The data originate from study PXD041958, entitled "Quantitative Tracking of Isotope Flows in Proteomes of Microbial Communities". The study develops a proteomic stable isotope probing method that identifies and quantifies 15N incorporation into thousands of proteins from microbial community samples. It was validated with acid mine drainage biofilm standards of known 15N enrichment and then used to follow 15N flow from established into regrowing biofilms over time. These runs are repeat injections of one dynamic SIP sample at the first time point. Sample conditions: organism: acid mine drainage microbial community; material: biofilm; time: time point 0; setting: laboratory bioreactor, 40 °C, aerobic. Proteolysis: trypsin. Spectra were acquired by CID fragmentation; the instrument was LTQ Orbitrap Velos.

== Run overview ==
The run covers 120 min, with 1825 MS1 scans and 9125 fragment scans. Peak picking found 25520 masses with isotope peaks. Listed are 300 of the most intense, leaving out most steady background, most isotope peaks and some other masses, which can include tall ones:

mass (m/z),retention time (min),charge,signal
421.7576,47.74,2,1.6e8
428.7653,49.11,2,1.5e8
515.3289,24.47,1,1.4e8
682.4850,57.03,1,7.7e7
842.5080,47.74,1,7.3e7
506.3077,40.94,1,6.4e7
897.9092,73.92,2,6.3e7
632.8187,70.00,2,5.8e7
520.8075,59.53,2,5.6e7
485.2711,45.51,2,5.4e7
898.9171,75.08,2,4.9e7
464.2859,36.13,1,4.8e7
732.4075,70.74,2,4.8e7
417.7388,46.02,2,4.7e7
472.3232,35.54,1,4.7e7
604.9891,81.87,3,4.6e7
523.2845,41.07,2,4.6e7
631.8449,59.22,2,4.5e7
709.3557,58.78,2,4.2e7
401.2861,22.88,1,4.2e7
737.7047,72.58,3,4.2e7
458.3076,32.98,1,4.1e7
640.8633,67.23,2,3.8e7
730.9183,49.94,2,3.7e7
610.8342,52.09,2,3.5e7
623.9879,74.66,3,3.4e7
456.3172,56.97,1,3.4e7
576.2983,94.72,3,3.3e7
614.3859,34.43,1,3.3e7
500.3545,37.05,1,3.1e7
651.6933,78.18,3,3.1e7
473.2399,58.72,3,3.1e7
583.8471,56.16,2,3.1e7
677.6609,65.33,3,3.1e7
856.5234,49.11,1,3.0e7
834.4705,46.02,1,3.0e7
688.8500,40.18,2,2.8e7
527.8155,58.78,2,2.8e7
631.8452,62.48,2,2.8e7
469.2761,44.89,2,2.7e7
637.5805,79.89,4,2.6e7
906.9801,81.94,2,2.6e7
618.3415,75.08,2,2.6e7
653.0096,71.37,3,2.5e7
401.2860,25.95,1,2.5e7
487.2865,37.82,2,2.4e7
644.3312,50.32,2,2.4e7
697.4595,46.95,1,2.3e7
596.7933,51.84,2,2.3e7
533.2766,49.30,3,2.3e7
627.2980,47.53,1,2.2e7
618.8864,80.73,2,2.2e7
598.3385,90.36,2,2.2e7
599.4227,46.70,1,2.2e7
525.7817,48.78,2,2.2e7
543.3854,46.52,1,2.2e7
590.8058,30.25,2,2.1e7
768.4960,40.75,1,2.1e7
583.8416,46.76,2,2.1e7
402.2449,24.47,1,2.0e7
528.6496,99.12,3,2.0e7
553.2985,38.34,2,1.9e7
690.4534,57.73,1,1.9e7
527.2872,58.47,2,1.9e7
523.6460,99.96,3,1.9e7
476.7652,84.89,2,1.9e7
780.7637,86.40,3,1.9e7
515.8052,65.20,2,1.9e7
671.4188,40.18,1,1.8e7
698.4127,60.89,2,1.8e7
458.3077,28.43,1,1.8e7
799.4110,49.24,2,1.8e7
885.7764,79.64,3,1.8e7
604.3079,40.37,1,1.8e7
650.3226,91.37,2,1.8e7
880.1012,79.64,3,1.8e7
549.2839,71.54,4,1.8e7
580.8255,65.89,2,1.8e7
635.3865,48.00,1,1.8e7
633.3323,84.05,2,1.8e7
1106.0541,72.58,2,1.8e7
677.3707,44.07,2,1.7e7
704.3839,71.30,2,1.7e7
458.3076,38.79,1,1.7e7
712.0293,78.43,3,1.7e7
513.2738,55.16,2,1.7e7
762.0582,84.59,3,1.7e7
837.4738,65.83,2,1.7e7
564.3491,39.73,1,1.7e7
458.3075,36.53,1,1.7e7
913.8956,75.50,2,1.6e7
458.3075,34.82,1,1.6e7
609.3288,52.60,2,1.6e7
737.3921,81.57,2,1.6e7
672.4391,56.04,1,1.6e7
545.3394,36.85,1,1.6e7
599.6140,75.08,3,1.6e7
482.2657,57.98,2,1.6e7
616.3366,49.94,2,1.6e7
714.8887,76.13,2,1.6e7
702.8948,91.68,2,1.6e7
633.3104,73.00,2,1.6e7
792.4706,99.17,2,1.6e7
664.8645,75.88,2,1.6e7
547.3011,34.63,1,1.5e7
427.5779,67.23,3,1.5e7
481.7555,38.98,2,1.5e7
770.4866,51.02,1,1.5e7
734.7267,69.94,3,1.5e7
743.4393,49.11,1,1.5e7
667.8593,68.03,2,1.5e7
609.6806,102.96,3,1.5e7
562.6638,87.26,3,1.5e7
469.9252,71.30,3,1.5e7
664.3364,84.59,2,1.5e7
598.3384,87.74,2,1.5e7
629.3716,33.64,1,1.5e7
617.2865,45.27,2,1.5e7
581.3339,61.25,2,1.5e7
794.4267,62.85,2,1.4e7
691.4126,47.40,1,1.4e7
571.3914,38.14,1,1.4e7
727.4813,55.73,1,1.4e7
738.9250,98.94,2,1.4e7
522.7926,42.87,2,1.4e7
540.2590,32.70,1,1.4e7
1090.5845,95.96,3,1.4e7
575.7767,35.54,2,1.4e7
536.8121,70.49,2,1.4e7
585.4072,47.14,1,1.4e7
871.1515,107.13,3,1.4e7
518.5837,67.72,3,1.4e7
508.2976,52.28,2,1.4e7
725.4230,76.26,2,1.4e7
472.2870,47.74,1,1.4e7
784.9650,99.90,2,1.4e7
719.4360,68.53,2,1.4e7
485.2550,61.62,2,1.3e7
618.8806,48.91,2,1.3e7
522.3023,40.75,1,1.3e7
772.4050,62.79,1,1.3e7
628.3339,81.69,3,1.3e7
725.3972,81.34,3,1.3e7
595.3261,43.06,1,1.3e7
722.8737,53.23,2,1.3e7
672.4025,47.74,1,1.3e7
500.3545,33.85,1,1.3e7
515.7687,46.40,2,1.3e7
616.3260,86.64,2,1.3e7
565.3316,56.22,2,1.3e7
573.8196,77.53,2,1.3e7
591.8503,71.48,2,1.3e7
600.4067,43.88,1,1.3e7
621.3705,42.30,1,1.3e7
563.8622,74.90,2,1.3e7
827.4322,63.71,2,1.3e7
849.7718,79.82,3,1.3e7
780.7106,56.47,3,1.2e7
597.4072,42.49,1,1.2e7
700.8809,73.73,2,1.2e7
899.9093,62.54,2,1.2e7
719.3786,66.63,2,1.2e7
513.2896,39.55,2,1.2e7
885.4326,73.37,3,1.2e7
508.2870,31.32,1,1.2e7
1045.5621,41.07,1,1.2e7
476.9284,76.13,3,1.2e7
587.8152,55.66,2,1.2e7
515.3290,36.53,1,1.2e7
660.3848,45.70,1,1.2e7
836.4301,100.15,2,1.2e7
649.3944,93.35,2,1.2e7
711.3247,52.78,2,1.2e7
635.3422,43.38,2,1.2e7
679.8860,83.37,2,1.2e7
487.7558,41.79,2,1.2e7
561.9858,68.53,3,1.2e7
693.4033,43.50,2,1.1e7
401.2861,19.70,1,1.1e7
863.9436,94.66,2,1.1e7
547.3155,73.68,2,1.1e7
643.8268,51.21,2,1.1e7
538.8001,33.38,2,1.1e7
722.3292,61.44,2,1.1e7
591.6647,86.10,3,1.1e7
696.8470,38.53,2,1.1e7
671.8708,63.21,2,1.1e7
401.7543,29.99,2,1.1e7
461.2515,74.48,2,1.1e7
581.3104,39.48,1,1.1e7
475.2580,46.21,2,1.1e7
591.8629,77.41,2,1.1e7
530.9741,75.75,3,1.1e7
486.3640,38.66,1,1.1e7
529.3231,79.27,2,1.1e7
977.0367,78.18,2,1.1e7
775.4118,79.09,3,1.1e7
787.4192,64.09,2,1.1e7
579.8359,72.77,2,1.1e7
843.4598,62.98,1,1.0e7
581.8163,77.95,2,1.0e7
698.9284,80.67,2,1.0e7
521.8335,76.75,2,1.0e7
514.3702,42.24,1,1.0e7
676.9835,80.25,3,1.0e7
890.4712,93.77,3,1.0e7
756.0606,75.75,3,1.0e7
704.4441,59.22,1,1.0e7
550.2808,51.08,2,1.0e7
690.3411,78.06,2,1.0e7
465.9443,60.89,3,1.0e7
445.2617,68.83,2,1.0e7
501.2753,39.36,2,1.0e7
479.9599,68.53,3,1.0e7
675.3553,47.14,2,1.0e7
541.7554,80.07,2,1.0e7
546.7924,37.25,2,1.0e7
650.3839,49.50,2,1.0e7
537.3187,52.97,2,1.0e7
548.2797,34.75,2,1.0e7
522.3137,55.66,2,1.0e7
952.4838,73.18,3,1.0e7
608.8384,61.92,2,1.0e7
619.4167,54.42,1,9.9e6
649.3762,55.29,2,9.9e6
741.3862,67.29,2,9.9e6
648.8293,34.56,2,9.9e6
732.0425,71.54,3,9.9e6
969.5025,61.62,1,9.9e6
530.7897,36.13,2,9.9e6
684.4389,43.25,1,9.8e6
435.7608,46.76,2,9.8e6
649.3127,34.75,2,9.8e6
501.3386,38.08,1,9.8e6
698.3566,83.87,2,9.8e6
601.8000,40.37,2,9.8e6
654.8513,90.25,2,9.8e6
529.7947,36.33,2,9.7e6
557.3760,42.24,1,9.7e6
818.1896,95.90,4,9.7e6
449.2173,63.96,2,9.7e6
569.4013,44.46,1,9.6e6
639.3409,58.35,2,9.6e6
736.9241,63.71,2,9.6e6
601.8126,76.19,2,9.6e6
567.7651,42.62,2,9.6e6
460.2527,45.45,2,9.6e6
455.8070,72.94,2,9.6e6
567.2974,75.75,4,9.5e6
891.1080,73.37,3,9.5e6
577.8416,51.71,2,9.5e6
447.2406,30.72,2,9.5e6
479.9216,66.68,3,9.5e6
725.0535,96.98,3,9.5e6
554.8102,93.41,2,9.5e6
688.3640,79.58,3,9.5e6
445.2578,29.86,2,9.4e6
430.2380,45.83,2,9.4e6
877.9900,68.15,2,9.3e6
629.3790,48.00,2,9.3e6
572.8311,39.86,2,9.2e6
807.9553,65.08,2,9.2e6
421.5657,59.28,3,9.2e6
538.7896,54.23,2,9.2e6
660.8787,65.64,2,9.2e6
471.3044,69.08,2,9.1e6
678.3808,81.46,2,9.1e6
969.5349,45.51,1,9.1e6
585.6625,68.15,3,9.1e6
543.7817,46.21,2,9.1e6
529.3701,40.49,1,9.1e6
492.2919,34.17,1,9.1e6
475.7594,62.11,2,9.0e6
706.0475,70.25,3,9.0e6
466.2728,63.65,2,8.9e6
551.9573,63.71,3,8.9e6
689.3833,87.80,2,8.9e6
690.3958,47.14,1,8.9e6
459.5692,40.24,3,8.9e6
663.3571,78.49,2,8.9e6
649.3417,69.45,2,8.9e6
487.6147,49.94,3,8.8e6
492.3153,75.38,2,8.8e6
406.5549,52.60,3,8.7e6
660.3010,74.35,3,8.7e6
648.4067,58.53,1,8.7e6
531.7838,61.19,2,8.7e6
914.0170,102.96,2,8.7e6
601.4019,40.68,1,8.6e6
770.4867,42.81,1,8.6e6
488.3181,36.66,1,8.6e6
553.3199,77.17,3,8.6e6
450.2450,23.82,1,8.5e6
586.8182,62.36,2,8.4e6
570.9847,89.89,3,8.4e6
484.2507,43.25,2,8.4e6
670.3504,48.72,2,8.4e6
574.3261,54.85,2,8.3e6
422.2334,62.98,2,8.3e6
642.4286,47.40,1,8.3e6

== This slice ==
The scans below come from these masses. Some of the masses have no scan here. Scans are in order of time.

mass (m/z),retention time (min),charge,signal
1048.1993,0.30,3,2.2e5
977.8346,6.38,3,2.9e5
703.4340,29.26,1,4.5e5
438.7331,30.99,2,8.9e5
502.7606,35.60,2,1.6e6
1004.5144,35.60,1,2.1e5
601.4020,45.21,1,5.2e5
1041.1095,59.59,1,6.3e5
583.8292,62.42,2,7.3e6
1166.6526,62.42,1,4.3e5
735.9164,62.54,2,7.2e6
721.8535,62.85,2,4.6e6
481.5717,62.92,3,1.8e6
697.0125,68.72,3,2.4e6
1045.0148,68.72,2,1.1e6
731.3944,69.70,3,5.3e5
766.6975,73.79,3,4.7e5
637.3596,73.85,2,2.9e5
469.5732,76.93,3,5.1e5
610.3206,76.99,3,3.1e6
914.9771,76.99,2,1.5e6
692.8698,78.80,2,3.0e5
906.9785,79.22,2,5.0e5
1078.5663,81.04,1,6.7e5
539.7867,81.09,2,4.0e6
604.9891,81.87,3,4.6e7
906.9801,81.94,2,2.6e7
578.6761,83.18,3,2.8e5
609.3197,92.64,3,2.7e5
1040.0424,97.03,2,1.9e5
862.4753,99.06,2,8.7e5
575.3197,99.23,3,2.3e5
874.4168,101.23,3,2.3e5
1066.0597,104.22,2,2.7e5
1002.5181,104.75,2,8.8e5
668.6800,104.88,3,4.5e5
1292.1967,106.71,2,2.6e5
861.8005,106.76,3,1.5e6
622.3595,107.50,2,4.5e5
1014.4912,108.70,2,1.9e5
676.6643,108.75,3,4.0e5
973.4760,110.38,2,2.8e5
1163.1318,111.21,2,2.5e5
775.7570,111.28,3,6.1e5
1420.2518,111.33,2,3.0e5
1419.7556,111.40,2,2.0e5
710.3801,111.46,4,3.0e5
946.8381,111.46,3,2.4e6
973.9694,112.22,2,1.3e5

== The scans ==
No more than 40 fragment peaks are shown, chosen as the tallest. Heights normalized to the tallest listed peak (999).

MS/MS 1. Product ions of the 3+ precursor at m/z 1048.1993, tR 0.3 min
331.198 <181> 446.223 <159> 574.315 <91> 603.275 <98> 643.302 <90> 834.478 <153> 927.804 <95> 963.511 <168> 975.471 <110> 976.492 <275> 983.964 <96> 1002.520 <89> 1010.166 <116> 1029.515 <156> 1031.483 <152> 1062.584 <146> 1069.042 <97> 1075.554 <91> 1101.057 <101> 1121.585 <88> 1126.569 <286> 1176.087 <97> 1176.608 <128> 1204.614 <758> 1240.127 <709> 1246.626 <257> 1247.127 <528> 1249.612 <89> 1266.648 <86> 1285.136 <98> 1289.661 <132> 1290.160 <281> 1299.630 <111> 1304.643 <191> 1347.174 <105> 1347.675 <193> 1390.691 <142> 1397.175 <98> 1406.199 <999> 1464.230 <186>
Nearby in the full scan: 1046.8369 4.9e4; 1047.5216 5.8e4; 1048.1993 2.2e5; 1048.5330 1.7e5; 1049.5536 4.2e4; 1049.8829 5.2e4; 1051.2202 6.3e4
Leading candidate: ITFSDVAGVDEAKEEVFEIVEFLKDPSK picked at isotope +1, 0.99
Annotation: 331.198: y3, 446.223: y4, 574.315: y5, 834.478: y7, 963.511: y8, 976.492: y26^3, 983.964: b18^2, 1010.166: y27^3, 1062.584: y9, 1069.042: y18^2, 1126.569: y19^2, 1176.087: y20^2, 1204.614: y21^2, 1240.127: y22^2, 1289.661: y23^2, 1290.160: y23^2+i, 1347.174: y24^2, 1347.675: y24^2+i, 1390.691: y25^2, 1397.175: b25-18^2, 1406.199: b25^2, 1464.230: y26^2

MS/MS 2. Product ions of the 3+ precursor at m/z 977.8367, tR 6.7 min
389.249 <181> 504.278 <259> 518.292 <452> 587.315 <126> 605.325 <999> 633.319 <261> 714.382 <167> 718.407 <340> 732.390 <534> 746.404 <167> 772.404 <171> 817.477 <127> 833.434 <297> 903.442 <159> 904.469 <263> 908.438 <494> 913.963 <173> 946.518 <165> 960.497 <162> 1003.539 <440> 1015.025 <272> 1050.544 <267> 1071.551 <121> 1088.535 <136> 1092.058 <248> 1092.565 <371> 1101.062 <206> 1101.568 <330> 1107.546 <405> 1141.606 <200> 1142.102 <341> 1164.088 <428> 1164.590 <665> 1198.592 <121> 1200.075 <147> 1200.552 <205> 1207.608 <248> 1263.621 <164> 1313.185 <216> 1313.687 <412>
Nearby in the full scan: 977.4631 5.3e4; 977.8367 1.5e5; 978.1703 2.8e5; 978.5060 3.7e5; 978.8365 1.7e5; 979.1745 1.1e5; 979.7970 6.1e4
Leading candidate: VLNMTNVMGQTEGGALQAIGEVLSETLR, 0.90
Annotation: 389.249: y3, 518.292: y4, 587.315: y5-18, 605.325: y5, 718.407: y6, 772.404: b7, 817.477: y7, 903.442: b8, 946.518: y8, 1003.539: y9, 1015.025: y20^2, 1071.551: y21-18^2

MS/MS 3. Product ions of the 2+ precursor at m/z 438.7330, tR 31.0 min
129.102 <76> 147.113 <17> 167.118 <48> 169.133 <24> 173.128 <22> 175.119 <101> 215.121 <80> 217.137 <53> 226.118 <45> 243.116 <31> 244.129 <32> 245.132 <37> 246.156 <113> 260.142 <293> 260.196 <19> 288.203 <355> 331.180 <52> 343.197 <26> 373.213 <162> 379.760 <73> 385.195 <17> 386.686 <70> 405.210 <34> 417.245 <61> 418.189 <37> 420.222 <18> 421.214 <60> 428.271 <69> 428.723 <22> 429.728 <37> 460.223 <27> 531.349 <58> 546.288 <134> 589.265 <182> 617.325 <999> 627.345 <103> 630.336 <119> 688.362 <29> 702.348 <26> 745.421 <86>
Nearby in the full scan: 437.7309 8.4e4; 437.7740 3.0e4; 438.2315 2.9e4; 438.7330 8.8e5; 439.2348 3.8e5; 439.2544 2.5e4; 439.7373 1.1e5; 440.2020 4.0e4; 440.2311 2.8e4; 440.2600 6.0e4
Leading candidate: MKAEEIR, 0.99
Annotation: 175.119: y1, 243.116: b2-17, 260.142: b2, 288.203: y2, 331.180: b3, 373.213: y6^2, 417.245: y3, 429.728: parent-18^2, 460.223: b4, 546.288: y4, 589.265: b5, 617.325: y5, 702.348: b6, 745.421: y6

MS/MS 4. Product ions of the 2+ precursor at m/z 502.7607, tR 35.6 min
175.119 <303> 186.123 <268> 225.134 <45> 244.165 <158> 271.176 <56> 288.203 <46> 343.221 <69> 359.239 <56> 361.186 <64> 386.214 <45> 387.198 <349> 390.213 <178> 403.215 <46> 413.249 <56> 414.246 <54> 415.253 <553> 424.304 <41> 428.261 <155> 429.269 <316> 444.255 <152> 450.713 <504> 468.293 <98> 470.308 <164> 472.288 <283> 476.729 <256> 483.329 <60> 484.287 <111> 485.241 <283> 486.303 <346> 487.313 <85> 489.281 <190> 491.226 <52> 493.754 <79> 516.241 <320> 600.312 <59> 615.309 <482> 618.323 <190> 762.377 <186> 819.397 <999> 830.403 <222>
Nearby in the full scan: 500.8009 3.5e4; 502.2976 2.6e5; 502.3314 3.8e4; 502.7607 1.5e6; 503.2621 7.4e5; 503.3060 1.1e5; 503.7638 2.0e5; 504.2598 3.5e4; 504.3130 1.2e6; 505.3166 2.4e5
Leading candidate: GKGFVEPDR, 0.99
Annotation: 175.119: y1, 186.123: b2, 225.134: b3-18, 387.198: y3, 390.213: b4, 489.281: b5, 493.754: parent-18^2, 516.241: y4, 600.312: b6-18, 615.309: y5, 618.323: b6, 762.377: y6, 819.397: y7, 830.403: b8

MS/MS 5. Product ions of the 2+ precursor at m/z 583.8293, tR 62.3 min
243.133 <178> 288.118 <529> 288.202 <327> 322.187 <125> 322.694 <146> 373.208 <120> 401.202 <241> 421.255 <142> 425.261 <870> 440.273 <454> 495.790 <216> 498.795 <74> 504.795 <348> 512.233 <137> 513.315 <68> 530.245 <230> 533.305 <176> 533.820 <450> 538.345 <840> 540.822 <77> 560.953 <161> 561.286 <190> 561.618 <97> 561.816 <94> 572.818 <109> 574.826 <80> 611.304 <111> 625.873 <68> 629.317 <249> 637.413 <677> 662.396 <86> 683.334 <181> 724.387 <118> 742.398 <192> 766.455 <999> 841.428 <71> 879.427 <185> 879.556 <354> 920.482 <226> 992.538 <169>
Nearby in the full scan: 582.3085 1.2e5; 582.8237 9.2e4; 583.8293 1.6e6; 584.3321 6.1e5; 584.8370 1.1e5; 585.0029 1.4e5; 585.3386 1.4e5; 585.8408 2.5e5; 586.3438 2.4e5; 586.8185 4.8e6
Leading candidate: TGEIQ(deam)VLHLR, 0.99
Annotation: 243.133: int. EI, 288.118: b3, 288.202: y2, 373.208: a4, 401.202: b4, 425.261: y3, 440.273: y7^2, 495.790: y8-18^2, 504.795: y8^2, 512.233: b5-18, 530.245: b5, 533.305: y9^2, 538.345: y4, 574.826: parent-18^2, 611.304: b6-18, 629.317: b6, 637.413: y5, 724.387: b7-18, 742.398: b7, 766.455: y6, 992.538: b9

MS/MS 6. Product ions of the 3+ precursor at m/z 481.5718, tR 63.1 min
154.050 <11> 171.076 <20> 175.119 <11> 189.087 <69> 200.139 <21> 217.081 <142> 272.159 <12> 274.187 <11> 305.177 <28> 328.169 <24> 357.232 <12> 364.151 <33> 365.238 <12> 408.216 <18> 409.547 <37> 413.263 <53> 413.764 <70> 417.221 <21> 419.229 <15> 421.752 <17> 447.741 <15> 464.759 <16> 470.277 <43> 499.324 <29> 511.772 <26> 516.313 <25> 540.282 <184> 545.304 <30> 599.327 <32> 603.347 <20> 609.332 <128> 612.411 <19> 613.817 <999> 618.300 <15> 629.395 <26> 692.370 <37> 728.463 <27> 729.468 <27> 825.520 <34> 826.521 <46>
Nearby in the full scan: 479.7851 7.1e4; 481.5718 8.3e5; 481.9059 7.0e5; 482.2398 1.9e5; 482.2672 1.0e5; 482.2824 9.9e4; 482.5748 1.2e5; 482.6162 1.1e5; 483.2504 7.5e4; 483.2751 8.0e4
Leading candidate: SEFGGAGLDPLSHR, 0.99
Annotation: 175.119: y1, 189.087: a2, 217.081: b2, 305.177: y5^2, 364.151: b3, 409.547: y12^3, 419.229: y7^2, 447.741: y8^2, 511.772: y10^2, 540.282: y11^2, 613.817: y12^2

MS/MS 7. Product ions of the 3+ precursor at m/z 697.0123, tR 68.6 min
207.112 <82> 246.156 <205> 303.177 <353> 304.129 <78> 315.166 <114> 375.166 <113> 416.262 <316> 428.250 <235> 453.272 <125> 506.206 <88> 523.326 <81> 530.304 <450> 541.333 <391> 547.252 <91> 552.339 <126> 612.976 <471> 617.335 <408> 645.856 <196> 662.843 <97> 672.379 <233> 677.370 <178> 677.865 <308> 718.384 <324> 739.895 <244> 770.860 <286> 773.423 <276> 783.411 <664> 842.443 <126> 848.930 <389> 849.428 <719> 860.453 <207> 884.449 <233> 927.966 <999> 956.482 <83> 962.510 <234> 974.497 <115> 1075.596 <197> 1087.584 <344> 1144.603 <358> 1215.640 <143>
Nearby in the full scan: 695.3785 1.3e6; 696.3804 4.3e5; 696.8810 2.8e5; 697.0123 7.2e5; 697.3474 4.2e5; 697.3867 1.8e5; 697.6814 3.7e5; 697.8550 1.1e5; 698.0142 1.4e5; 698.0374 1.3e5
Leading candidate: SFSAMSTSGTYLVDKPELR, 0.90
Annotation: 207.112: a2, 304.129: b3-18, 375.166: b4-18, 506.206: b5-18, 645.856: y11^2, 739.895: y13^2, 783.411: y14^2, 848.930: y15^2, 849.428: y15^2+i, 884.449: y16^2, 927.966: y17^2

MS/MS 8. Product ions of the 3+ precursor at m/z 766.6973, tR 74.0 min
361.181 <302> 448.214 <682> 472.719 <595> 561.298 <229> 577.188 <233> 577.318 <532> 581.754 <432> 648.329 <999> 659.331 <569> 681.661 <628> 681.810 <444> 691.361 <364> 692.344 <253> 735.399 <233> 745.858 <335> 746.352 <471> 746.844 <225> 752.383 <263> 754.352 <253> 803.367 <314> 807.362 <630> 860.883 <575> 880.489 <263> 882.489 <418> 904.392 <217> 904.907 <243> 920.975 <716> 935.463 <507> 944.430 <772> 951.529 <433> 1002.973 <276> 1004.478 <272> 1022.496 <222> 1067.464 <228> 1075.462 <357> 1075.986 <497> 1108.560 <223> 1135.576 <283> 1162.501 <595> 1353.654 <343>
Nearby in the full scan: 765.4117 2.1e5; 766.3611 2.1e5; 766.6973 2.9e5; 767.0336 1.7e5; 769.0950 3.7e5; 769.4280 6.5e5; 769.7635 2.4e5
Leading candidate: YREMLLESISMHDDSITEK picked at isotope +1, 0.99
Annotation: 472.719: y8^2, 577.318: y5, 581.754: y10^2, 681.810: y12^2, 692.344: y6, 745.858: b12^2, 803.367: b13^2, 807.362: y7, 860.883: b14^2, 904.392: b15^2, 935.463: b7, 944.430: y8, 1004.478: b8-18, 1022.496: b8, 1067.464: b18-17^2, 1075.462: y9, 1075.986: b18^2, 1135.576: b9, 1162.501: y10, 1353.654: b11

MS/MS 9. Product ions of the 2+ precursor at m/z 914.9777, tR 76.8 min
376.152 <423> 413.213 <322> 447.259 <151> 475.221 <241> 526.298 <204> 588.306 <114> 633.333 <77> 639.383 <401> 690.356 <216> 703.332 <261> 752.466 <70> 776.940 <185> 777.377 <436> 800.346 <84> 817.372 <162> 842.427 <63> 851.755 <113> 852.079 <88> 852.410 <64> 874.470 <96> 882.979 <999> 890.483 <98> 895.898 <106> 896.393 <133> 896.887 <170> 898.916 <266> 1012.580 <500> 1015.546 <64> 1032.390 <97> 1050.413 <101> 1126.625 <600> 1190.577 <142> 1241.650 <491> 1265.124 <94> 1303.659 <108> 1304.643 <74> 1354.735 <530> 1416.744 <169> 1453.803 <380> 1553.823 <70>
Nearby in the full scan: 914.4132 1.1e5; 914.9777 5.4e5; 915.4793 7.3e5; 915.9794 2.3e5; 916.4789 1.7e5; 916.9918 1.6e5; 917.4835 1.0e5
Leading candidate: M(ox)EVVLDNPYILIHEK, 0.99
Annotation: 376.152: b3, 413.213: y3, 475.221: b4, 526.298: y4, 588.306: b5, 639.383: y5, 703.332: b6, 752.466: y6, 776.940: y13^2, 800.346: b7-17, 817.372: b7, 882.979: parent-64^2, 1012.580: y8, 1126.625: y9, 1190.577: b10, 1241.650: y10, 1303.659: b11, 1354.735: y11, 1416.744: b12, 1453.803: y12

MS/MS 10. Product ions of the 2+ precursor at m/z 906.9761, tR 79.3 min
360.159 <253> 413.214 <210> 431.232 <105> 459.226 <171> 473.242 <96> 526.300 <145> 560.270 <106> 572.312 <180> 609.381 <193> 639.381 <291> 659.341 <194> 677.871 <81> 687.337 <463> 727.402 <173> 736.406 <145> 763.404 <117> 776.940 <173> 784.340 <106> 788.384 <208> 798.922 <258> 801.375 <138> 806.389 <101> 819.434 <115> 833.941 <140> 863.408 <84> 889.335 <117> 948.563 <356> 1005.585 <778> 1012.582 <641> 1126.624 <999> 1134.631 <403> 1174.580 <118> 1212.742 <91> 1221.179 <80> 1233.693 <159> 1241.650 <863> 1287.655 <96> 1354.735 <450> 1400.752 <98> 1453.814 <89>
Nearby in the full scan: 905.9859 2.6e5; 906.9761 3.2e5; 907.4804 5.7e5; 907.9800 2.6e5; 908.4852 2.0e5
Compared with scan 9, the neutral mass is about 16.00 Da lighter. Shared peaks include that scan's y4, y5, y8, y9, y10, y11, y12 and y13^2. Shifted by that mass: scan 9's b3 to 360.159, b4 to 459.226, b5 to 572.312, b6 to 687.337, b7 to 801.375.
Leading candidate: MEVVLDNPYILIHEK, 0.99
Annotation: 360.159: b3, 413.214: y3, 431.232: a4, 459.226: b4, 526.300: y4, 572.312: b5, 639.381: y5, 659.341: a6, 677.871: y11^2, 687.337: b6, 727.402: y12^2, 776.940: y13^2, 801.375: b7, 1012.582: y8, 1126.624: y9, 1174.580: b10, 1241.650: y10, 1287.655: b11, 1354.735: y11, 1400.752: b12, 1453.814: y12

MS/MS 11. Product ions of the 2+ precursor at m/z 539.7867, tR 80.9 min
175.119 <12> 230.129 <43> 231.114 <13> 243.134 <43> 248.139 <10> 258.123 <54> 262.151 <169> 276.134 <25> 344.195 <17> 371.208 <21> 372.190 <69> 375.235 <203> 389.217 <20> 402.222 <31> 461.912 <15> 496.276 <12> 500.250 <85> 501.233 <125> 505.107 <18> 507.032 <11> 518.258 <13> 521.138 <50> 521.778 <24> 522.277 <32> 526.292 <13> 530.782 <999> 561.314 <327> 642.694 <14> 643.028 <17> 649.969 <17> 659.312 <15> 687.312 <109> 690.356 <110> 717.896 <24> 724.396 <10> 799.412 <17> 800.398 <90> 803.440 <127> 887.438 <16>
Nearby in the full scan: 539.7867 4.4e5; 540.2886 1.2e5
Leading candidate: QFLEWISR, 0.99
Annotation: 175.119: y1, 243.134: int. LE, 248.139: a2, 258.123: b2-18, 262.151: y2, 276.134: b2, 371.208: b3-18, 372.190: b3-17, 375.235: y3, 389.217: b3, 402.222: y6^2, 500.250: b4-18, 501.233: b4-17, 518.258: b4, 530.782: parent-18^2, 561.314: y4, 687.312: b5-17, 690.356: y5, 799.412: b6-18, 800.398: b6-17, 803.440: y6

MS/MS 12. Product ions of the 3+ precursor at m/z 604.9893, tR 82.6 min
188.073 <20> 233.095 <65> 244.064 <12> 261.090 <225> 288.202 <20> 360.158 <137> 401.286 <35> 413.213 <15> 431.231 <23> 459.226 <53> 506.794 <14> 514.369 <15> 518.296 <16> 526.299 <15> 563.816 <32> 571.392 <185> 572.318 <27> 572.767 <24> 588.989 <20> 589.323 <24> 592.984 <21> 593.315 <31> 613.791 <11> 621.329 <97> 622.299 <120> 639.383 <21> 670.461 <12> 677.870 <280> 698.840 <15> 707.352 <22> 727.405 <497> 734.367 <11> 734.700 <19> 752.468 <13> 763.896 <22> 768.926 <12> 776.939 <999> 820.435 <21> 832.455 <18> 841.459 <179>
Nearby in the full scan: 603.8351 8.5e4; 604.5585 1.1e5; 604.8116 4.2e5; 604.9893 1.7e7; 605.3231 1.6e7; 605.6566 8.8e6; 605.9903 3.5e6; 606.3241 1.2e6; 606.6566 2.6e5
Same neutral mass as scan 10, in a different charge state, but 3 min later. Recurring here: that scan's b3, b4, y3, y4, y5, y11^2, y12^2 and y13^2.
Leading candidate: MEVVLDNPYILIHEK, 0.99
Annotation: 233.095: a2, 261.090: b2, 360.158: b3, 413.213: y3, 431.231: a4, 459.226: b4, 506.794: y8^2, 518.296: y13^3, 526.299: y4, 563.816: y9^2, 621.329: y10^2, 639.383: y5, 677.870: y11^2, 727.405: y12^2, 752.468: y6, 776.939: y13^2, 832.455: y14-18^2, 841.459: y14^2

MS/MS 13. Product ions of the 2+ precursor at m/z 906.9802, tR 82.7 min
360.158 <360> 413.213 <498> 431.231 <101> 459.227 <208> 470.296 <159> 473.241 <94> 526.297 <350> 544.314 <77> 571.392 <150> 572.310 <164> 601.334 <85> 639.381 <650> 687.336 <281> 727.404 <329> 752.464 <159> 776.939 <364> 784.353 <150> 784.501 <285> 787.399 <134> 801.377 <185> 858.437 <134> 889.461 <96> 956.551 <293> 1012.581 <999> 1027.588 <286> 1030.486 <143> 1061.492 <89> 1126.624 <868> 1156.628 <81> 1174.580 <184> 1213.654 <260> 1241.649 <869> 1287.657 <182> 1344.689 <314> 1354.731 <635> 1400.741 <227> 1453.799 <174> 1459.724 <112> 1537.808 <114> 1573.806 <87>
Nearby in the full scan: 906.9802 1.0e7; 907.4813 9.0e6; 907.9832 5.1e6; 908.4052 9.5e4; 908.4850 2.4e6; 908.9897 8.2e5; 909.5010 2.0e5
Same neutral mass as scan 12, at another charge and at about the same time. Recurring here: scan 12's b3, b4, y3, y4, y5, y6, y12^2 and y13^2.
Leading candidate: MEVVLDNPYILIHEK, 0.99
Annotation: 360.158: b3, 413.213: y3, 431.231: a4, 459.227: b4, 526.297: y4, 544.314: a5, 572.310: b5, 639.381: y5, 687.336: b6, 727.404: y12^2, 752.464: y6, 776.939: y13^2, 784.353: b7-17, 801.377: b7, 1012.581: y8, 1061.492: b9, 1126.624: y9, 1174.580: b10, 1241.649: y10, 1287.657: b11, 1354.731: y11, 1400.741: b12, 1453.799: y12, 1537.808: b13

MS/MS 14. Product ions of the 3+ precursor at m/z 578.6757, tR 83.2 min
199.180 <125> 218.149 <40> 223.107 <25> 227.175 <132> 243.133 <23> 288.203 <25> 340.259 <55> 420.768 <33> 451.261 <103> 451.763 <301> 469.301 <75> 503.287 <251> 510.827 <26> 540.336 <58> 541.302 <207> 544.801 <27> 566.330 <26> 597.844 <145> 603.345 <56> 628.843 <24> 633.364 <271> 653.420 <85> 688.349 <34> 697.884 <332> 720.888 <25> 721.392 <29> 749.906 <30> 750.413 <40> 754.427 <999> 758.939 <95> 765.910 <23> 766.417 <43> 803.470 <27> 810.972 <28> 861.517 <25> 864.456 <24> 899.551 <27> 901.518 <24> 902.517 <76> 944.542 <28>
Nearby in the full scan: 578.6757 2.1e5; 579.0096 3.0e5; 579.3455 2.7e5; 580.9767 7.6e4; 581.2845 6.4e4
Leading candidate: LLLEALPGLEVRPDAK, 0.90
Annotation: 199.180: a2, 218.149: y2, 227.175: b2, 243.133: int. LE, 340.259: b3, 469.301: b4, 503.287: y14^3, 540.336: b5, 541.302: y10^2, 597.844: y11^2, 633.364: y12^2, 653.420: b6, 697.884: y13^2, 754.427: y14^2, 758.939: b14^2, 810.972: y15^2

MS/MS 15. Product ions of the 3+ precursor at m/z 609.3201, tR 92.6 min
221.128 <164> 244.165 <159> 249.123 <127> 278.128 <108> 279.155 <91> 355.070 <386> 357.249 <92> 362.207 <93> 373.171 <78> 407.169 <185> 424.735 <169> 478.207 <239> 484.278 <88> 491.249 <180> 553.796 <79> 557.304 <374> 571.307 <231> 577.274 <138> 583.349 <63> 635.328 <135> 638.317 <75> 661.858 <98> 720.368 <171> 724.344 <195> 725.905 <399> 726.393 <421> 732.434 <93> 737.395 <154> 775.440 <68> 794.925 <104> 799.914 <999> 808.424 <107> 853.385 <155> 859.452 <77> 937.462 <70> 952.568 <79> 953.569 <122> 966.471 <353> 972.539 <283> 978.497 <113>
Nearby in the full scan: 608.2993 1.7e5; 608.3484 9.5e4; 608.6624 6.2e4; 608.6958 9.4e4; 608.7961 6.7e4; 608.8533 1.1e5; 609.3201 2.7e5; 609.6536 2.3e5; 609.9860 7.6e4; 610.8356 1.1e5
Leading candidate: GGIFEN(deam)FLVKYPDVAR, 0.85 / none of these, 0.15
Annotation: 279.155: y5^2, 424.735: y7^2, 553.796: b10^2, 557.304: y5, 571.307: y14^3, 635.328: b11^2, 661.858: y11^2, 720.368: y6, 799.914: y13^2, 978.497: b9

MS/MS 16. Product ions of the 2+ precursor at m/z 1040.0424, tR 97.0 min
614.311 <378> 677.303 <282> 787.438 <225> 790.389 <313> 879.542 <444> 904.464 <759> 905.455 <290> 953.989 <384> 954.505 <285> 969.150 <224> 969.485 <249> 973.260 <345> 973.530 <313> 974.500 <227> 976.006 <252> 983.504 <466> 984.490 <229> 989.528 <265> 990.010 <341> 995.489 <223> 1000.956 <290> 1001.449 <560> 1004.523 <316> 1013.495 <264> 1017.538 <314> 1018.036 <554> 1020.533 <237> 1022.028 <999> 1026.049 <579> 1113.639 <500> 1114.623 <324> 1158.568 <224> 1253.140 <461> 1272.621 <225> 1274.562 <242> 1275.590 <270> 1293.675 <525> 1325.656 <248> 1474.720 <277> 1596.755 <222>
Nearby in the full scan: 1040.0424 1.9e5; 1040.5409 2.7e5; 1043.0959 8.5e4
Leading candidate: unassigned

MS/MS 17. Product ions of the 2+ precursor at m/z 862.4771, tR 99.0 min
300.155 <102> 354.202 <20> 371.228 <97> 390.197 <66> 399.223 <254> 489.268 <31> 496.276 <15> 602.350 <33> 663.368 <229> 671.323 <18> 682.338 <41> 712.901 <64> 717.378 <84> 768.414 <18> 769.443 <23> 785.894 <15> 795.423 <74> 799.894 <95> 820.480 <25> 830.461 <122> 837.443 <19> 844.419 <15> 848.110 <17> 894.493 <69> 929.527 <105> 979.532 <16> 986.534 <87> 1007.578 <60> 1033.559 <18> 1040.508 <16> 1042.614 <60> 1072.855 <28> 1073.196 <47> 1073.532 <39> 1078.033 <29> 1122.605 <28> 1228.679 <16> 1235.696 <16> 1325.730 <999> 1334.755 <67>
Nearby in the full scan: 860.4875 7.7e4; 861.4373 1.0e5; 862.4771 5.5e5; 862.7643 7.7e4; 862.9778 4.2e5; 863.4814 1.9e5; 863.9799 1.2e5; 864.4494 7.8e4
Leading candidate: GELVPDALVIDLVNEK, 0.99
Annotation: 300.155: b3, 371.228: a4, 390.197: y3, 399.223: b4, 489.268: y4, 496.276: b5, 602.350: y5, 663.368: y12^2, 682.338: b7, 712.901: y13^2, 717.378: y6, 769.443: y14^2, 795.423: b8, 830.461: y7, 894.493: b9, 929.527: y8, 1007.578: b10, 1042.614: y9, 1122.605: b11, 1228.679: y11, 1235.696: b12, 1325.730: y12, 1334.755: b13

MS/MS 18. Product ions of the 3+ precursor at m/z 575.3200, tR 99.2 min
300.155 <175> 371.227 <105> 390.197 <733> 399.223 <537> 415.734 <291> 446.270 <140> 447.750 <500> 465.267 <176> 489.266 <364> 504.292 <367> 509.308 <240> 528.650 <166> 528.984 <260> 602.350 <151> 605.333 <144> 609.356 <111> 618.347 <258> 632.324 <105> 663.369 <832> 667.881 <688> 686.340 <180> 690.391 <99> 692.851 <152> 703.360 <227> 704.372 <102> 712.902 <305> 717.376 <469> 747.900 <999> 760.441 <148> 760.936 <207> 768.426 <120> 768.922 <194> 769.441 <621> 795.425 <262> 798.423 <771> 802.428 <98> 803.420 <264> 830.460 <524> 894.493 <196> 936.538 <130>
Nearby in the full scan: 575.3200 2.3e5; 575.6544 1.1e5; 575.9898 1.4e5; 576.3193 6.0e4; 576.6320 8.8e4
Same neutral mass as scan 17, at another charge and at about the same time. The peaks in common include scan 17's y3, y4, y5, y6, y7, y12^2, y13^2 and y14^2.
Leading candidate: GELVPDALVIDLVNEK, 0.99
Annotation: 300.155: b3, 371.227: a4, 390.197: y3, 399.223: b4, 415.734: y7^2, 465.267: y8^2, 489.266: y4, 602.350: y5, 609.356: int. PDALVI, 663.369: y12^2, 712.902: y13^2, 717.376: y6, 760.441: y14-18^2, 760.936: y14-17^2, 769.441: y14^2, 795.425: b8, 830.460: y7, 894.493: b9

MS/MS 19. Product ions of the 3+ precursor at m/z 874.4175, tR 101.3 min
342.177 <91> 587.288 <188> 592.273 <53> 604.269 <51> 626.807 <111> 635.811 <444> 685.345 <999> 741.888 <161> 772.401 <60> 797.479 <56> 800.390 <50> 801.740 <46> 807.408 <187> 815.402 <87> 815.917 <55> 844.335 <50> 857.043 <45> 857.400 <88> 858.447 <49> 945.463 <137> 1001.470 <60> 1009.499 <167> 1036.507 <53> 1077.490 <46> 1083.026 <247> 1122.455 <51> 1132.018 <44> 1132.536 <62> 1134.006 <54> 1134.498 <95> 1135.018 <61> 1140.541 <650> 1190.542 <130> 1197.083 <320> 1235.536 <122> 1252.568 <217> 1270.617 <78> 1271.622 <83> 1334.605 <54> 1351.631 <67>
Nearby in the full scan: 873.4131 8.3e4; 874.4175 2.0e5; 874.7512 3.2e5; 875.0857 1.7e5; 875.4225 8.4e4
Leading candidate: NNLDFQEFMIVPHGAESFADALR, 0.99
Annotation: 342.177: b3, 587.288: y11^2, 604.269: b5, 626.807: y12-18^2, 635.811: y12^2, 685.345: y13^2, 741.888: y14^2, 807.408: y15^2, 857.400: b15^2, 945.463: y17^2, 1009.499: y18^2, 1036.507: y10, 1083.026: y19^2, 1122.455: b9-17, 1132.018: b20^2, 1140.541: y20^2, 1197.083: y21^2, 1235.536: b10-17, 1252.568: b10, 1270.617: y12, 1271.622: y12+i, 1334.605: b11-17, 1351.631: b11

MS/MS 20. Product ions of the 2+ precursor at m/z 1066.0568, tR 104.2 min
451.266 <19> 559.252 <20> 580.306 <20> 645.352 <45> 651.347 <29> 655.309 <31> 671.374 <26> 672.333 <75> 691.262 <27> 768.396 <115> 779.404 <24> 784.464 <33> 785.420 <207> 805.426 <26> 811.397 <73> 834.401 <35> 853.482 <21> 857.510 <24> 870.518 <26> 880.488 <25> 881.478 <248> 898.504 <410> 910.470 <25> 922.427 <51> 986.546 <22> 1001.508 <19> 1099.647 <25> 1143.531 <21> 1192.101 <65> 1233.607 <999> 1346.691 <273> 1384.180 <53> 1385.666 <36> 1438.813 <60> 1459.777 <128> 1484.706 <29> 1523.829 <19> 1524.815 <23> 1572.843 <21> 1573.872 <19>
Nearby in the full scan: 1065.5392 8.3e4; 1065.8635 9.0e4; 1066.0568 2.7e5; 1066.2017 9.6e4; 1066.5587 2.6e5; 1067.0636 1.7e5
Leading candidate: NDVVMILLPDELQAEIYR, 0.90
Annotation: 451.266: y3, 559.252: b5, 580.306: y4, 651.347: y5, 655.309: b6-17, 672.333: b6, 768.396: b7-17, 779.404: y6, 785.420: b7, 880.488: b8-18, 881.478: b8-17, 898.504: b8, 1233.607: y10, 1346.691: y11, 1459.777: y12

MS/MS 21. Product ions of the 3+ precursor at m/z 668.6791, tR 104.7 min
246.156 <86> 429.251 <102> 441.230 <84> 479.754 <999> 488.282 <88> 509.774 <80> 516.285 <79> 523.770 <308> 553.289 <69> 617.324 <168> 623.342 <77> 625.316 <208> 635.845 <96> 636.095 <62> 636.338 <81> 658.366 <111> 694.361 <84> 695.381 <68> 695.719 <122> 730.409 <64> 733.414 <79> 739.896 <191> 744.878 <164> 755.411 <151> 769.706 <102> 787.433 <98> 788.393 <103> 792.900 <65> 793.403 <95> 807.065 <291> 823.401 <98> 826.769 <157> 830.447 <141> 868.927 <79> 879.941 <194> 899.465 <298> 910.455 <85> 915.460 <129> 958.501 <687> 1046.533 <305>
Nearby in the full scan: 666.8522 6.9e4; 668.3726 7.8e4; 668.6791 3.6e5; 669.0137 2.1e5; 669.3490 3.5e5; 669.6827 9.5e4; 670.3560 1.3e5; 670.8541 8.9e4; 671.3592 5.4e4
Leading candidate: IAMLSPAASGFPMLEELAR, 0.99
Annotation: 246.156: y2, 429.251: b4, 479.754: y8^2, 488.282: y4, 516.285: b5, 553.289: y9^2, 617.324: y5, 625.316: y11^2, 730.409: y6, 744.878: y14^2, 755.411: b8, 788.393: y15^2, 899.465: b10, 910.455: y17^2, 958.501: y8, 1046.533: b11

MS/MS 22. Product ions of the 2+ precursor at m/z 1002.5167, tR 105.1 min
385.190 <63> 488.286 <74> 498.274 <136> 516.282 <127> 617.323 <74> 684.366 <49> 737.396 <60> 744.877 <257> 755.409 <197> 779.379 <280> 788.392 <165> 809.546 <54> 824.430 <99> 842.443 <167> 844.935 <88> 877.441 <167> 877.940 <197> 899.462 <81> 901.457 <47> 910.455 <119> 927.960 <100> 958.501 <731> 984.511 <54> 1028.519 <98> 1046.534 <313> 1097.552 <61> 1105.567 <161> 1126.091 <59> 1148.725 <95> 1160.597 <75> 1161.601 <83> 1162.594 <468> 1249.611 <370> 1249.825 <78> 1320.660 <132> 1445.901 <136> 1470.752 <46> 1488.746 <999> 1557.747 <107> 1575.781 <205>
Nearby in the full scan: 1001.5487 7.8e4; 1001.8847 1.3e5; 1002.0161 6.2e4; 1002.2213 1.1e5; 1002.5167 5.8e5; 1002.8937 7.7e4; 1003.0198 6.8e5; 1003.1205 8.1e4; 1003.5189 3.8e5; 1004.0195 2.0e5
Same neutral mass as scan 21, at another charge and at about the same time. The peaks in common include scan 21's b10, b11, y4, y5, y8, y14^2, y15^2 and y17^2.
Leading candidate: IAMLSPAASGFPMLEELAR, 0.99
Annotation: 488.286: y4, 498.274: b5-18, 516.282: b5, 617.323: y5, 684.366: b7, 737.396: b8-18, 744.877: y14^2, 755.409: b8, 788.392: y15^2, 824.430: b9-18, 842.443: b9, 844.935: y16^2, 899.462: b10, 901.457: y17-18^2, 910.455: y17^2, 958.501: y8, 1028.519: b11-18, 1046.534: b11, 1105.567: y9, 1162.594: y10, 1249.611: y11, 1320.660: y12, 1470.752: y14-18, 1488.746: y14, 1575.781: y15

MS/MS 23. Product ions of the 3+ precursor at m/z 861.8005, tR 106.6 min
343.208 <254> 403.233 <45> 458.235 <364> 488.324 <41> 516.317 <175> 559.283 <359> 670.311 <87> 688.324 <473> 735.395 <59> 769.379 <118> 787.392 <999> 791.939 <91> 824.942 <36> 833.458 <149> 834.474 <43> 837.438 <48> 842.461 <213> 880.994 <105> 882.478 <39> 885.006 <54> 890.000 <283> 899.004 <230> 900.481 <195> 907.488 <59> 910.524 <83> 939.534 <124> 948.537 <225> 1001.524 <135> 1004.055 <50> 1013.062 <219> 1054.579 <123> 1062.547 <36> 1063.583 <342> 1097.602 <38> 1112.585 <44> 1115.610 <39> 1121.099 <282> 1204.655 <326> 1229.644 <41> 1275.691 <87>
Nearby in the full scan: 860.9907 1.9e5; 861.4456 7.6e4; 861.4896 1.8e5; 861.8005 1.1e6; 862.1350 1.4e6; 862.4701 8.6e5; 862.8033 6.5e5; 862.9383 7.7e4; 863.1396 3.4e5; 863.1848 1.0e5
Leading candidate: EKPITIDLPTFVDLTIVETDPAR, 0.90
Annotation: 343.208: y3, 458.235: y4, 559.283: y5, 670.311: y6-18, 688.324: y6, 735.395: b13^2, 769.379: y7-18, 787.392: y7, 791.939: b14^2, 833.458: b15-18^2, 837.438: y15^2, 842.461: b15^2, 890.000: b16-18^2, 899.004: b16^2, 900.481: y8, 910.524: b8, 939.534: b17-18^2, 948.537: b17^2, 1001.524: y9, 1004.055: b18-18^2, 1013.062: b18^2, 1054.579: b19-18^2, 1063.583: b19^2, 1112.585: b20-17^2, 1121.099: b20^2, 1229.644: y11

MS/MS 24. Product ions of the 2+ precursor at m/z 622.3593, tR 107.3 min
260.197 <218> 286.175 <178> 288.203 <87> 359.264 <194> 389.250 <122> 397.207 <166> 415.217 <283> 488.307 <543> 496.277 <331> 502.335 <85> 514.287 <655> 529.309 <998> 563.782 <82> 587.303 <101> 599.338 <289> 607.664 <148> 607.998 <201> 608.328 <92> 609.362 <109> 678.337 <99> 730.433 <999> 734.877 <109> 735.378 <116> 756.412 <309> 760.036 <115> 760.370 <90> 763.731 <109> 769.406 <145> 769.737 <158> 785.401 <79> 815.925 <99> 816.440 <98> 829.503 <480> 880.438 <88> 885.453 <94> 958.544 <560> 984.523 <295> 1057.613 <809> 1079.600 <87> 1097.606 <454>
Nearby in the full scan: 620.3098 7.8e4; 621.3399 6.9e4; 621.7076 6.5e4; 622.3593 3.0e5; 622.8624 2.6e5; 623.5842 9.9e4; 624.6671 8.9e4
Leading candidate: SVVEVIEEVLK, 0.99
Annotation: 260.197: y2, 286.175: b3, 359.264: y3, 397.207: b4-18, 415.217: b4, 488.307: y4, 496.277: b5-18, 514.287: b5, 529.309: y9^2, 599.338: y5-18, 609.362: b6-18, 730.433: y6, 756.412: b7, 829.503: y7, 885.453: b8, 958.544: y8, 984.523: b9, 1057.613: y9, 1079.600: b10-18, 1097.606: b10

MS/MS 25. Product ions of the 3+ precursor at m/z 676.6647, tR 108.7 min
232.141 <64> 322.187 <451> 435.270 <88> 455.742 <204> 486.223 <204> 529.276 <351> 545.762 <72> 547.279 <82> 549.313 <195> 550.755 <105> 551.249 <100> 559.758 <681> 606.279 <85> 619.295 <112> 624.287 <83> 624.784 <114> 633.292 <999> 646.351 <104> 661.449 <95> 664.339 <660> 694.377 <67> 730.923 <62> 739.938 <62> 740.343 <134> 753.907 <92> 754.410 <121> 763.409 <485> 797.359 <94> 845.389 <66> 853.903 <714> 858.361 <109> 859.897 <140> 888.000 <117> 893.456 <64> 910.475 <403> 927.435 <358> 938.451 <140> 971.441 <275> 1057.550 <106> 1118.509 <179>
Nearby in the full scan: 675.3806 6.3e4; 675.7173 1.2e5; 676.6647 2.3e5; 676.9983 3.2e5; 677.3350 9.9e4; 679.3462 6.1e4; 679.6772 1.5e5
Leading candidate: DEENRDVLFFVDNIFR, 0.99
Annotation: 322.187: y2, 435.270: y3, 455.742: y7^2, 486.223: b8^2, 529.276: y8^2, 549.313: y4, 550.755: b9-18^2, 551.249: b9-17^2, 559.758: b9^2, 624.287: b10-18^2, 624.784: b10-17^2, 633.292: b10^2, 664.339: y5, 740.343: b12^2, 763.409: y6, 797.359: b13^2, 845.389: b14-17^2, 853.903: b14^2, 858.361: b7, 893.456: y7-17, 910.475: y7, 927.435: b15^2, 971.441: b8, 1057.550: y8, 1118.509: b9

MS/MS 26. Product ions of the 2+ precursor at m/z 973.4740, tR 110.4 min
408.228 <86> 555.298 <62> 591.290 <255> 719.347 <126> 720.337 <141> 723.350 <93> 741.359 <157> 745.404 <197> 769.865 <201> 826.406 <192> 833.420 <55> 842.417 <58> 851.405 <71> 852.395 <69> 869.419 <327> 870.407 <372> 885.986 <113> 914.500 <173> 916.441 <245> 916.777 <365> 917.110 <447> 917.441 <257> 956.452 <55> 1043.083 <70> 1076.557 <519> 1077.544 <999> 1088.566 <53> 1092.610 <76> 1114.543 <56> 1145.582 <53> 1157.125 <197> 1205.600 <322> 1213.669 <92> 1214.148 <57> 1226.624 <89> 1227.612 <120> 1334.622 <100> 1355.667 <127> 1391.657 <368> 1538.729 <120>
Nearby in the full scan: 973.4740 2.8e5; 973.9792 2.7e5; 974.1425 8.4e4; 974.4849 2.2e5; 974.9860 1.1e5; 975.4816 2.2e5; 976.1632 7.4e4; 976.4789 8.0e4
Leading candidate: FFLFGEQPFLQ(deam)MEGVR, 0.98
Annotation: 408.228: b3, 555.298: b4, 591.290: y5, 720.337: y6, 723.350: b6-18, 741.359: b6, 769.865: y13^2, 826.406: y14^2, 833.420: y7, 851.405: b7-18, 852.395: b7-17, 869.419: b7, 1077.544: y9, 1205.600: y10, 1226.624: b10, 1355.667: b11, 1391.657: y12, 1538.729: y13

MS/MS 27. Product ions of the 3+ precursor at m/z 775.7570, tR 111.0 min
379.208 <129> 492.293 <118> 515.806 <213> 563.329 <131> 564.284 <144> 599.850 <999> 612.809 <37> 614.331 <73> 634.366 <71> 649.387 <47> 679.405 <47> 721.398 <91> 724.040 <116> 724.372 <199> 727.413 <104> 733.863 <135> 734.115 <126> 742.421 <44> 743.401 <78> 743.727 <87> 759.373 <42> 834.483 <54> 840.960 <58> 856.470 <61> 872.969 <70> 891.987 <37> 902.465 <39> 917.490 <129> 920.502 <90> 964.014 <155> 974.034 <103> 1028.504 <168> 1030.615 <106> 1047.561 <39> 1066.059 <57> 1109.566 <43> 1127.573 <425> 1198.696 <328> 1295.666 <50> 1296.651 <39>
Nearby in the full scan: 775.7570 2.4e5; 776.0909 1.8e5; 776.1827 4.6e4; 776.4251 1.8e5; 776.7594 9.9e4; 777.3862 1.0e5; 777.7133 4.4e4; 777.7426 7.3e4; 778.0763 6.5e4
Leading candidate: WTALAAIDEGVPAPVISAALFGR, 0.99
Annotation: 379.208: y3, 492.293: y4, 515.806: y10^2, 563.329: y5, 599.850: y12^2, 614.331: b6, 634.366: y6, 649.387: y13^2, 721.398: y7, 727.413: b7, 742.421: y15^2, 834.483: y8, 856.470: y17^2, 891.987: y18^2, 1028.504: b10, 1030.615: y10, 1109.566: b11-18, 1127.573: b11, 1198.696: y12, 1295.666: b13

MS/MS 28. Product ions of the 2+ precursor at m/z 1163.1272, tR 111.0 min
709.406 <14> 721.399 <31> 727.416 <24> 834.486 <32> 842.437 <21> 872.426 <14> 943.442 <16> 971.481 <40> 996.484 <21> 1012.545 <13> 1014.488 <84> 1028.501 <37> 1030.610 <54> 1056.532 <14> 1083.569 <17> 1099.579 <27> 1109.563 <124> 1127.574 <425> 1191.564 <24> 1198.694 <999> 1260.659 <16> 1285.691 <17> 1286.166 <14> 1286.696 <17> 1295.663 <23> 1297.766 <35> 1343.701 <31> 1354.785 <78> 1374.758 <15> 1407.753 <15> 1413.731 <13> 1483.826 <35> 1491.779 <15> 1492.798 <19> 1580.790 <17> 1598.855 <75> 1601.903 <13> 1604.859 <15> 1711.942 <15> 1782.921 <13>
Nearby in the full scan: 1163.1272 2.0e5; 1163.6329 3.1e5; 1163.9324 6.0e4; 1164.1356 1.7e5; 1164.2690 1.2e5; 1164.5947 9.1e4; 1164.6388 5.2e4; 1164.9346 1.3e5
Same neutral mass as scan 27, in a different charge state and at about the same time. The peaks in common include scan 27's b7, b10, b11, b13, y7, y8, y10 and y12.
Leading candidate: WTALAAIDEGVPAPVISAALFGR, 0.90
Annotation: 709.406: b7-18, 721.399: y7, 727.416: b7, 834.486: y8, 842.437: b8, 971.481: b9, 1028.501: b10, 1030.610: y10, 1099.579: a11, 1109.563: b11-18, 1127.574: b11, 1198.694: y12, 1295.663: b13, 1297.766: y13, 1354.785: y14, 1483.826: y15, 1491.779: b15, 1598.855: y16, 1604.859: b16, 1711.942: y17

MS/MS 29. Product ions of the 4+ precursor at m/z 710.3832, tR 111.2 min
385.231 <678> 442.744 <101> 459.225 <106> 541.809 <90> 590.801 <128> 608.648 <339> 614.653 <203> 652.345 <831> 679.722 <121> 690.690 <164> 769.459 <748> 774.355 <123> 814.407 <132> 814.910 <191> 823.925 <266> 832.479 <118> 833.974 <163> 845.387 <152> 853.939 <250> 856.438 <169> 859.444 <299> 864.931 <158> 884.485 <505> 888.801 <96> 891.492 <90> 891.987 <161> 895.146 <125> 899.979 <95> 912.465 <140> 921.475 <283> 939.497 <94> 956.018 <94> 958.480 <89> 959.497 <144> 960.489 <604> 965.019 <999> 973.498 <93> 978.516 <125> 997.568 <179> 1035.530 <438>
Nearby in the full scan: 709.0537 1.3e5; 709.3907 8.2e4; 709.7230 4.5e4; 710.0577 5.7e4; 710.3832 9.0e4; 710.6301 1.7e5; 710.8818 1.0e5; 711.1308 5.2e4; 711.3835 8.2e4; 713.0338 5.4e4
Leading candidate: GVDGEFGVLTGHTPFITLLDPGELVVR, 0.60 / none of these, 0.40
Annotation: 385.231: y7^2, 442.744: y8^2, 769.459: y7, 814.407: b16^2, 814.910: b16^2+i, 864.931: b17^2, 884.485: y8, 912.465: b18-18^2, 921.475: b18^2, 997.568: y9, 1035.530: b20^2

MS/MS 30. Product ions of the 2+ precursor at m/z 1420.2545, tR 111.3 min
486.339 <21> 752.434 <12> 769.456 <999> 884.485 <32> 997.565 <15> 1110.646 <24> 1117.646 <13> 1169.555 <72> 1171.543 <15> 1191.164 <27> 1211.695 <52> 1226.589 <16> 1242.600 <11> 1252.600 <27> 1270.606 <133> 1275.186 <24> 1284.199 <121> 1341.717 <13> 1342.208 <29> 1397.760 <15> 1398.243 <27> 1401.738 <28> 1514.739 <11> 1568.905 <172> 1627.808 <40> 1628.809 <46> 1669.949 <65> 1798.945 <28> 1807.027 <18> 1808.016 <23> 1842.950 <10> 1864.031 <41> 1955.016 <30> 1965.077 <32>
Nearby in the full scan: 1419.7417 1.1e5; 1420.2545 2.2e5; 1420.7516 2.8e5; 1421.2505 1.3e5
Leading candidate: GVDGEFGVLTGHTPFITLLDPGELVVR picked at isotope +1, 0.99
Annotation: 486.339: y4, 752.434: y7-17, 769.456: y7, 884.485: y8, 997.565: y9, 1110.646: y10, 1169.555: b12, 1191.164: y22^2, 1211.695: y11, 1252.600: b13-18, 1270.606: b13, 1275.186: y24-18^2, 1284.199: y24^2, 1341.717: y25^2, 1342.208: y25^2+i, 1514.739: b15, 1568.905: y14, 1627.808: b16, 1628.809: b16+i, 1669.949: y15, 1807.027: y16, 1808.016: y16+i, 1864.031: y17, 1955.016: b19, 1965.077: y18

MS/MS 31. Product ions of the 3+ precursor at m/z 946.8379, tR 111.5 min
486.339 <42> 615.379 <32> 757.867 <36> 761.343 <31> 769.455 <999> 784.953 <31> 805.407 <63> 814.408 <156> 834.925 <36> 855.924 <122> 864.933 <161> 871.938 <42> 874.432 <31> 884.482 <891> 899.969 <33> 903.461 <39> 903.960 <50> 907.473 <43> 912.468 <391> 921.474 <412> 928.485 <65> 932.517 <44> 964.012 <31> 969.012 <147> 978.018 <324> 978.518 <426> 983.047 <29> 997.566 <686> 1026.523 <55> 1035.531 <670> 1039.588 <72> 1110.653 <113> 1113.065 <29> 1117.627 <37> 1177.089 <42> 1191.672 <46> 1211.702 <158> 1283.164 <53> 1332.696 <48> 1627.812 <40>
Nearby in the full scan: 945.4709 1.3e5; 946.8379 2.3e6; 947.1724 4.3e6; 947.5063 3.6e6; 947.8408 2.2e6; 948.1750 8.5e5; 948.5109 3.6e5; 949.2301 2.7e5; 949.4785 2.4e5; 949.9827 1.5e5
Leading candidate: GVDGEFGVLTGHTPFITLLDPGELVVR, 0.99
Annotation: 486.339: y4, 615.379: y5, 757.867: b15^2, 761.343: b8, 769.455: y7, 784.953: y14^2, 805.407: b16-18^2, 814.408: b16^2, 855.924: b17-18^2, 864.933: b17^2, 874.432: b9, 884.482: y8, 912.468: b18-18^2, 921.474: b18^2, 932.517: y17^2, 969.012: b19-18^2, 978.018: b19^2, 978.518: b19^2+i, 983.047: y18^2, 997.566: y9, 1026.523: b20-18^2, 1035.531: b20^2, 1039.588: y19^2, 1110.653: y10, 1117.627: y21^2, 1177.089: b23^2, 1211.702: y11, 1283.164: b25^2, 1332.696: b26^2, 1627.812: b16

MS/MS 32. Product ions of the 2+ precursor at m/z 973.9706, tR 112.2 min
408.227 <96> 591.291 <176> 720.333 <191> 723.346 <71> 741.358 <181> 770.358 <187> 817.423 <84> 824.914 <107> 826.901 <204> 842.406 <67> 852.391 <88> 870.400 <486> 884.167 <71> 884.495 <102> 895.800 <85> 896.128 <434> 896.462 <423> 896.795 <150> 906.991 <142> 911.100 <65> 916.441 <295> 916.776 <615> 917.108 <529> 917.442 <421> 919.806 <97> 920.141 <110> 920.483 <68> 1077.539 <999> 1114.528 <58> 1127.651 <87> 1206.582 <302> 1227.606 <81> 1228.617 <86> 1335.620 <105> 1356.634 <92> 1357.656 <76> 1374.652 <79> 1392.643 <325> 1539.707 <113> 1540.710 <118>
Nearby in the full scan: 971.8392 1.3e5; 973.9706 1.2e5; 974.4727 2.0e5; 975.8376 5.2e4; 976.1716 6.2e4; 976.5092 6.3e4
Against scan 26, this peptide measures about 0.99 Da heavier. The peaks in common include that scan's b3, b6, y5, y6 and y9. Moved by the same mass: scan 26's b7 to 870.400, b10 to 1227.606, b11 to 1356.634, y10 to 1206.582, y12 to 1392.643.
Leading candidate: FFLFGEQ(deam)PFLQ(deam)MEGVR, 0.99
Annotation: 408.227: b3, 591.291: y5, 720.333: y6, 723.346: b6-18, 741.358: b6, 770.358: y13^2, 826.901: y14^2, 842.406: a7, 852.391: b7-18, 870.400: b7, 1077.539: y9, 1114.528: b9, 1206.582: y10, 1227.606: b10, 1228.617: b10+i, 1335.620: y11, 1356.634: b11, 1392.643: y12, 1539.707: y13, 1540.710: y13+i

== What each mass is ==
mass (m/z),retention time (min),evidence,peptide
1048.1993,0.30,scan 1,ITFSDVAGVDEAKEEVFEIVEFLKDPSK picked at isotope +1
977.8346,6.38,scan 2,VLNMTNVMGQTEGGALQAIGEVLSETLR
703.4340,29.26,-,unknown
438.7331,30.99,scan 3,MKAEEIR
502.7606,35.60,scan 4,GKGFVEPDR
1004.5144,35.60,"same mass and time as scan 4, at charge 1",GKGFVEPDR
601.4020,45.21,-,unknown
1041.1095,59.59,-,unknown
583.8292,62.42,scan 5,TGEIQ(deam)VLHLR
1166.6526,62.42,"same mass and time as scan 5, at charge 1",TGEIQ(deam)VLHLR
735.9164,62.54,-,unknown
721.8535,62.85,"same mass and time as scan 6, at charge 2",SEFGGAGLDPLSHR
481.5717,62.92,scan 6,SEFGGAGLDPLSHR
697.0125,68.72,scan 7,SFSAMSTSGTYLVDKPELR
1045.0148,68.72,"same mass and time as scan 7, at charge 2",SFSAMSTSGTYLVDKPELR
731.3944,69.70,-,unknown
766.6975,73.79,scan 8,YREMLLESISMHDDSITEK picked at isotope +1
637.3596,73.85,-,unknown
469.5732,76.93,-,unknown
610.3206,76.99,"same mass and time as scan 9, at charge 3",M(ox)EVVLDNPYILIHEK
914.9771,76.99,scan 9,M(ox)EVVLDNPYILIHEK
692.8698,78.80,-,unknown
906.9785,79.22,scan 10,MEVVLDNPYILIHEK
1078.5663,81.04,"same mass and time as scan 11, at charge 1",QFLEWISR
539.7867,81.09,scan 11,QFLEWISR
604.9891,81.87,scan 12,MEVVLDNPYILIHEK
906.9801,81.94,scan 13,MEVVLDNPYILIHEK
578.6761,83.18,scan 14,LLLEALPGLEVRPDAK
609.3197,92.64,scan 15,GGIFEN(deam)FLVKYPDVAR
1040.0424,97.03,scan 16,unknown
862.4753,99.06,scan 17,GELVPDALVIDLVNEK
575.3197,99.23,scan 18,GELVPDALVIDLVNEK
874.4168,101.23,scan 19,NNLDFQEFMIVPHGAESFADALR
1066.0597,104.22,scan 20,NDVVMILLPDELQAEIYR
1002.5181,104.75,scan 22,IAMLSPAASGFPMLEELAR
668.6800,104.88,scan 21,IAMLSPAASGFPMLEELAR
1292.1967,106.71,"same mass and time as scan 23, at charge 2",EKPITIDLPTFVDLTIVETDPAR
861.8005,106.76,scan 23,EKPITIDLPTFVDLTIVETDPAR
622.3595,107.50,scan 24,SVVEVIEEVLK
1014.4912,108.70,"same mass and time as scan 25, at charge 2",DEENRDVLFFVDNIFR
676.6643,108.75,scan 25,DEENRDVLFFVDNIFR
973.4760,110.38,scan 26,FFLFGEQPFLQ(deam)MEGVR
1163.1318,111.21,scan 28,WTALAAIDEGVPAPVISAALFGR
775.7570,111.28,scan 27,WTALAAIDEGVPAPVISAALFGR
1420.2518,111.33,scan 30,GVDGEFGVLTGHTPFITLLDPGELVVR picked at isotope +1
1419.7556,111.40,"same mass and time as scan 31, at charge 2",GVDGEFGVLTGHTPFITLLDPGELVVR
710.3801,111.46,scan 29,GVDGEFGVLTGHTPFITLLDPGELVVR (uncertain)
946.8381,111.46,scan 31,GVDGEFGVLTGHTPFITLLDPGELVVR
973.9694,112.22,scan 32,FFLFGEQ(deam)PFLQ(deam)MEGVR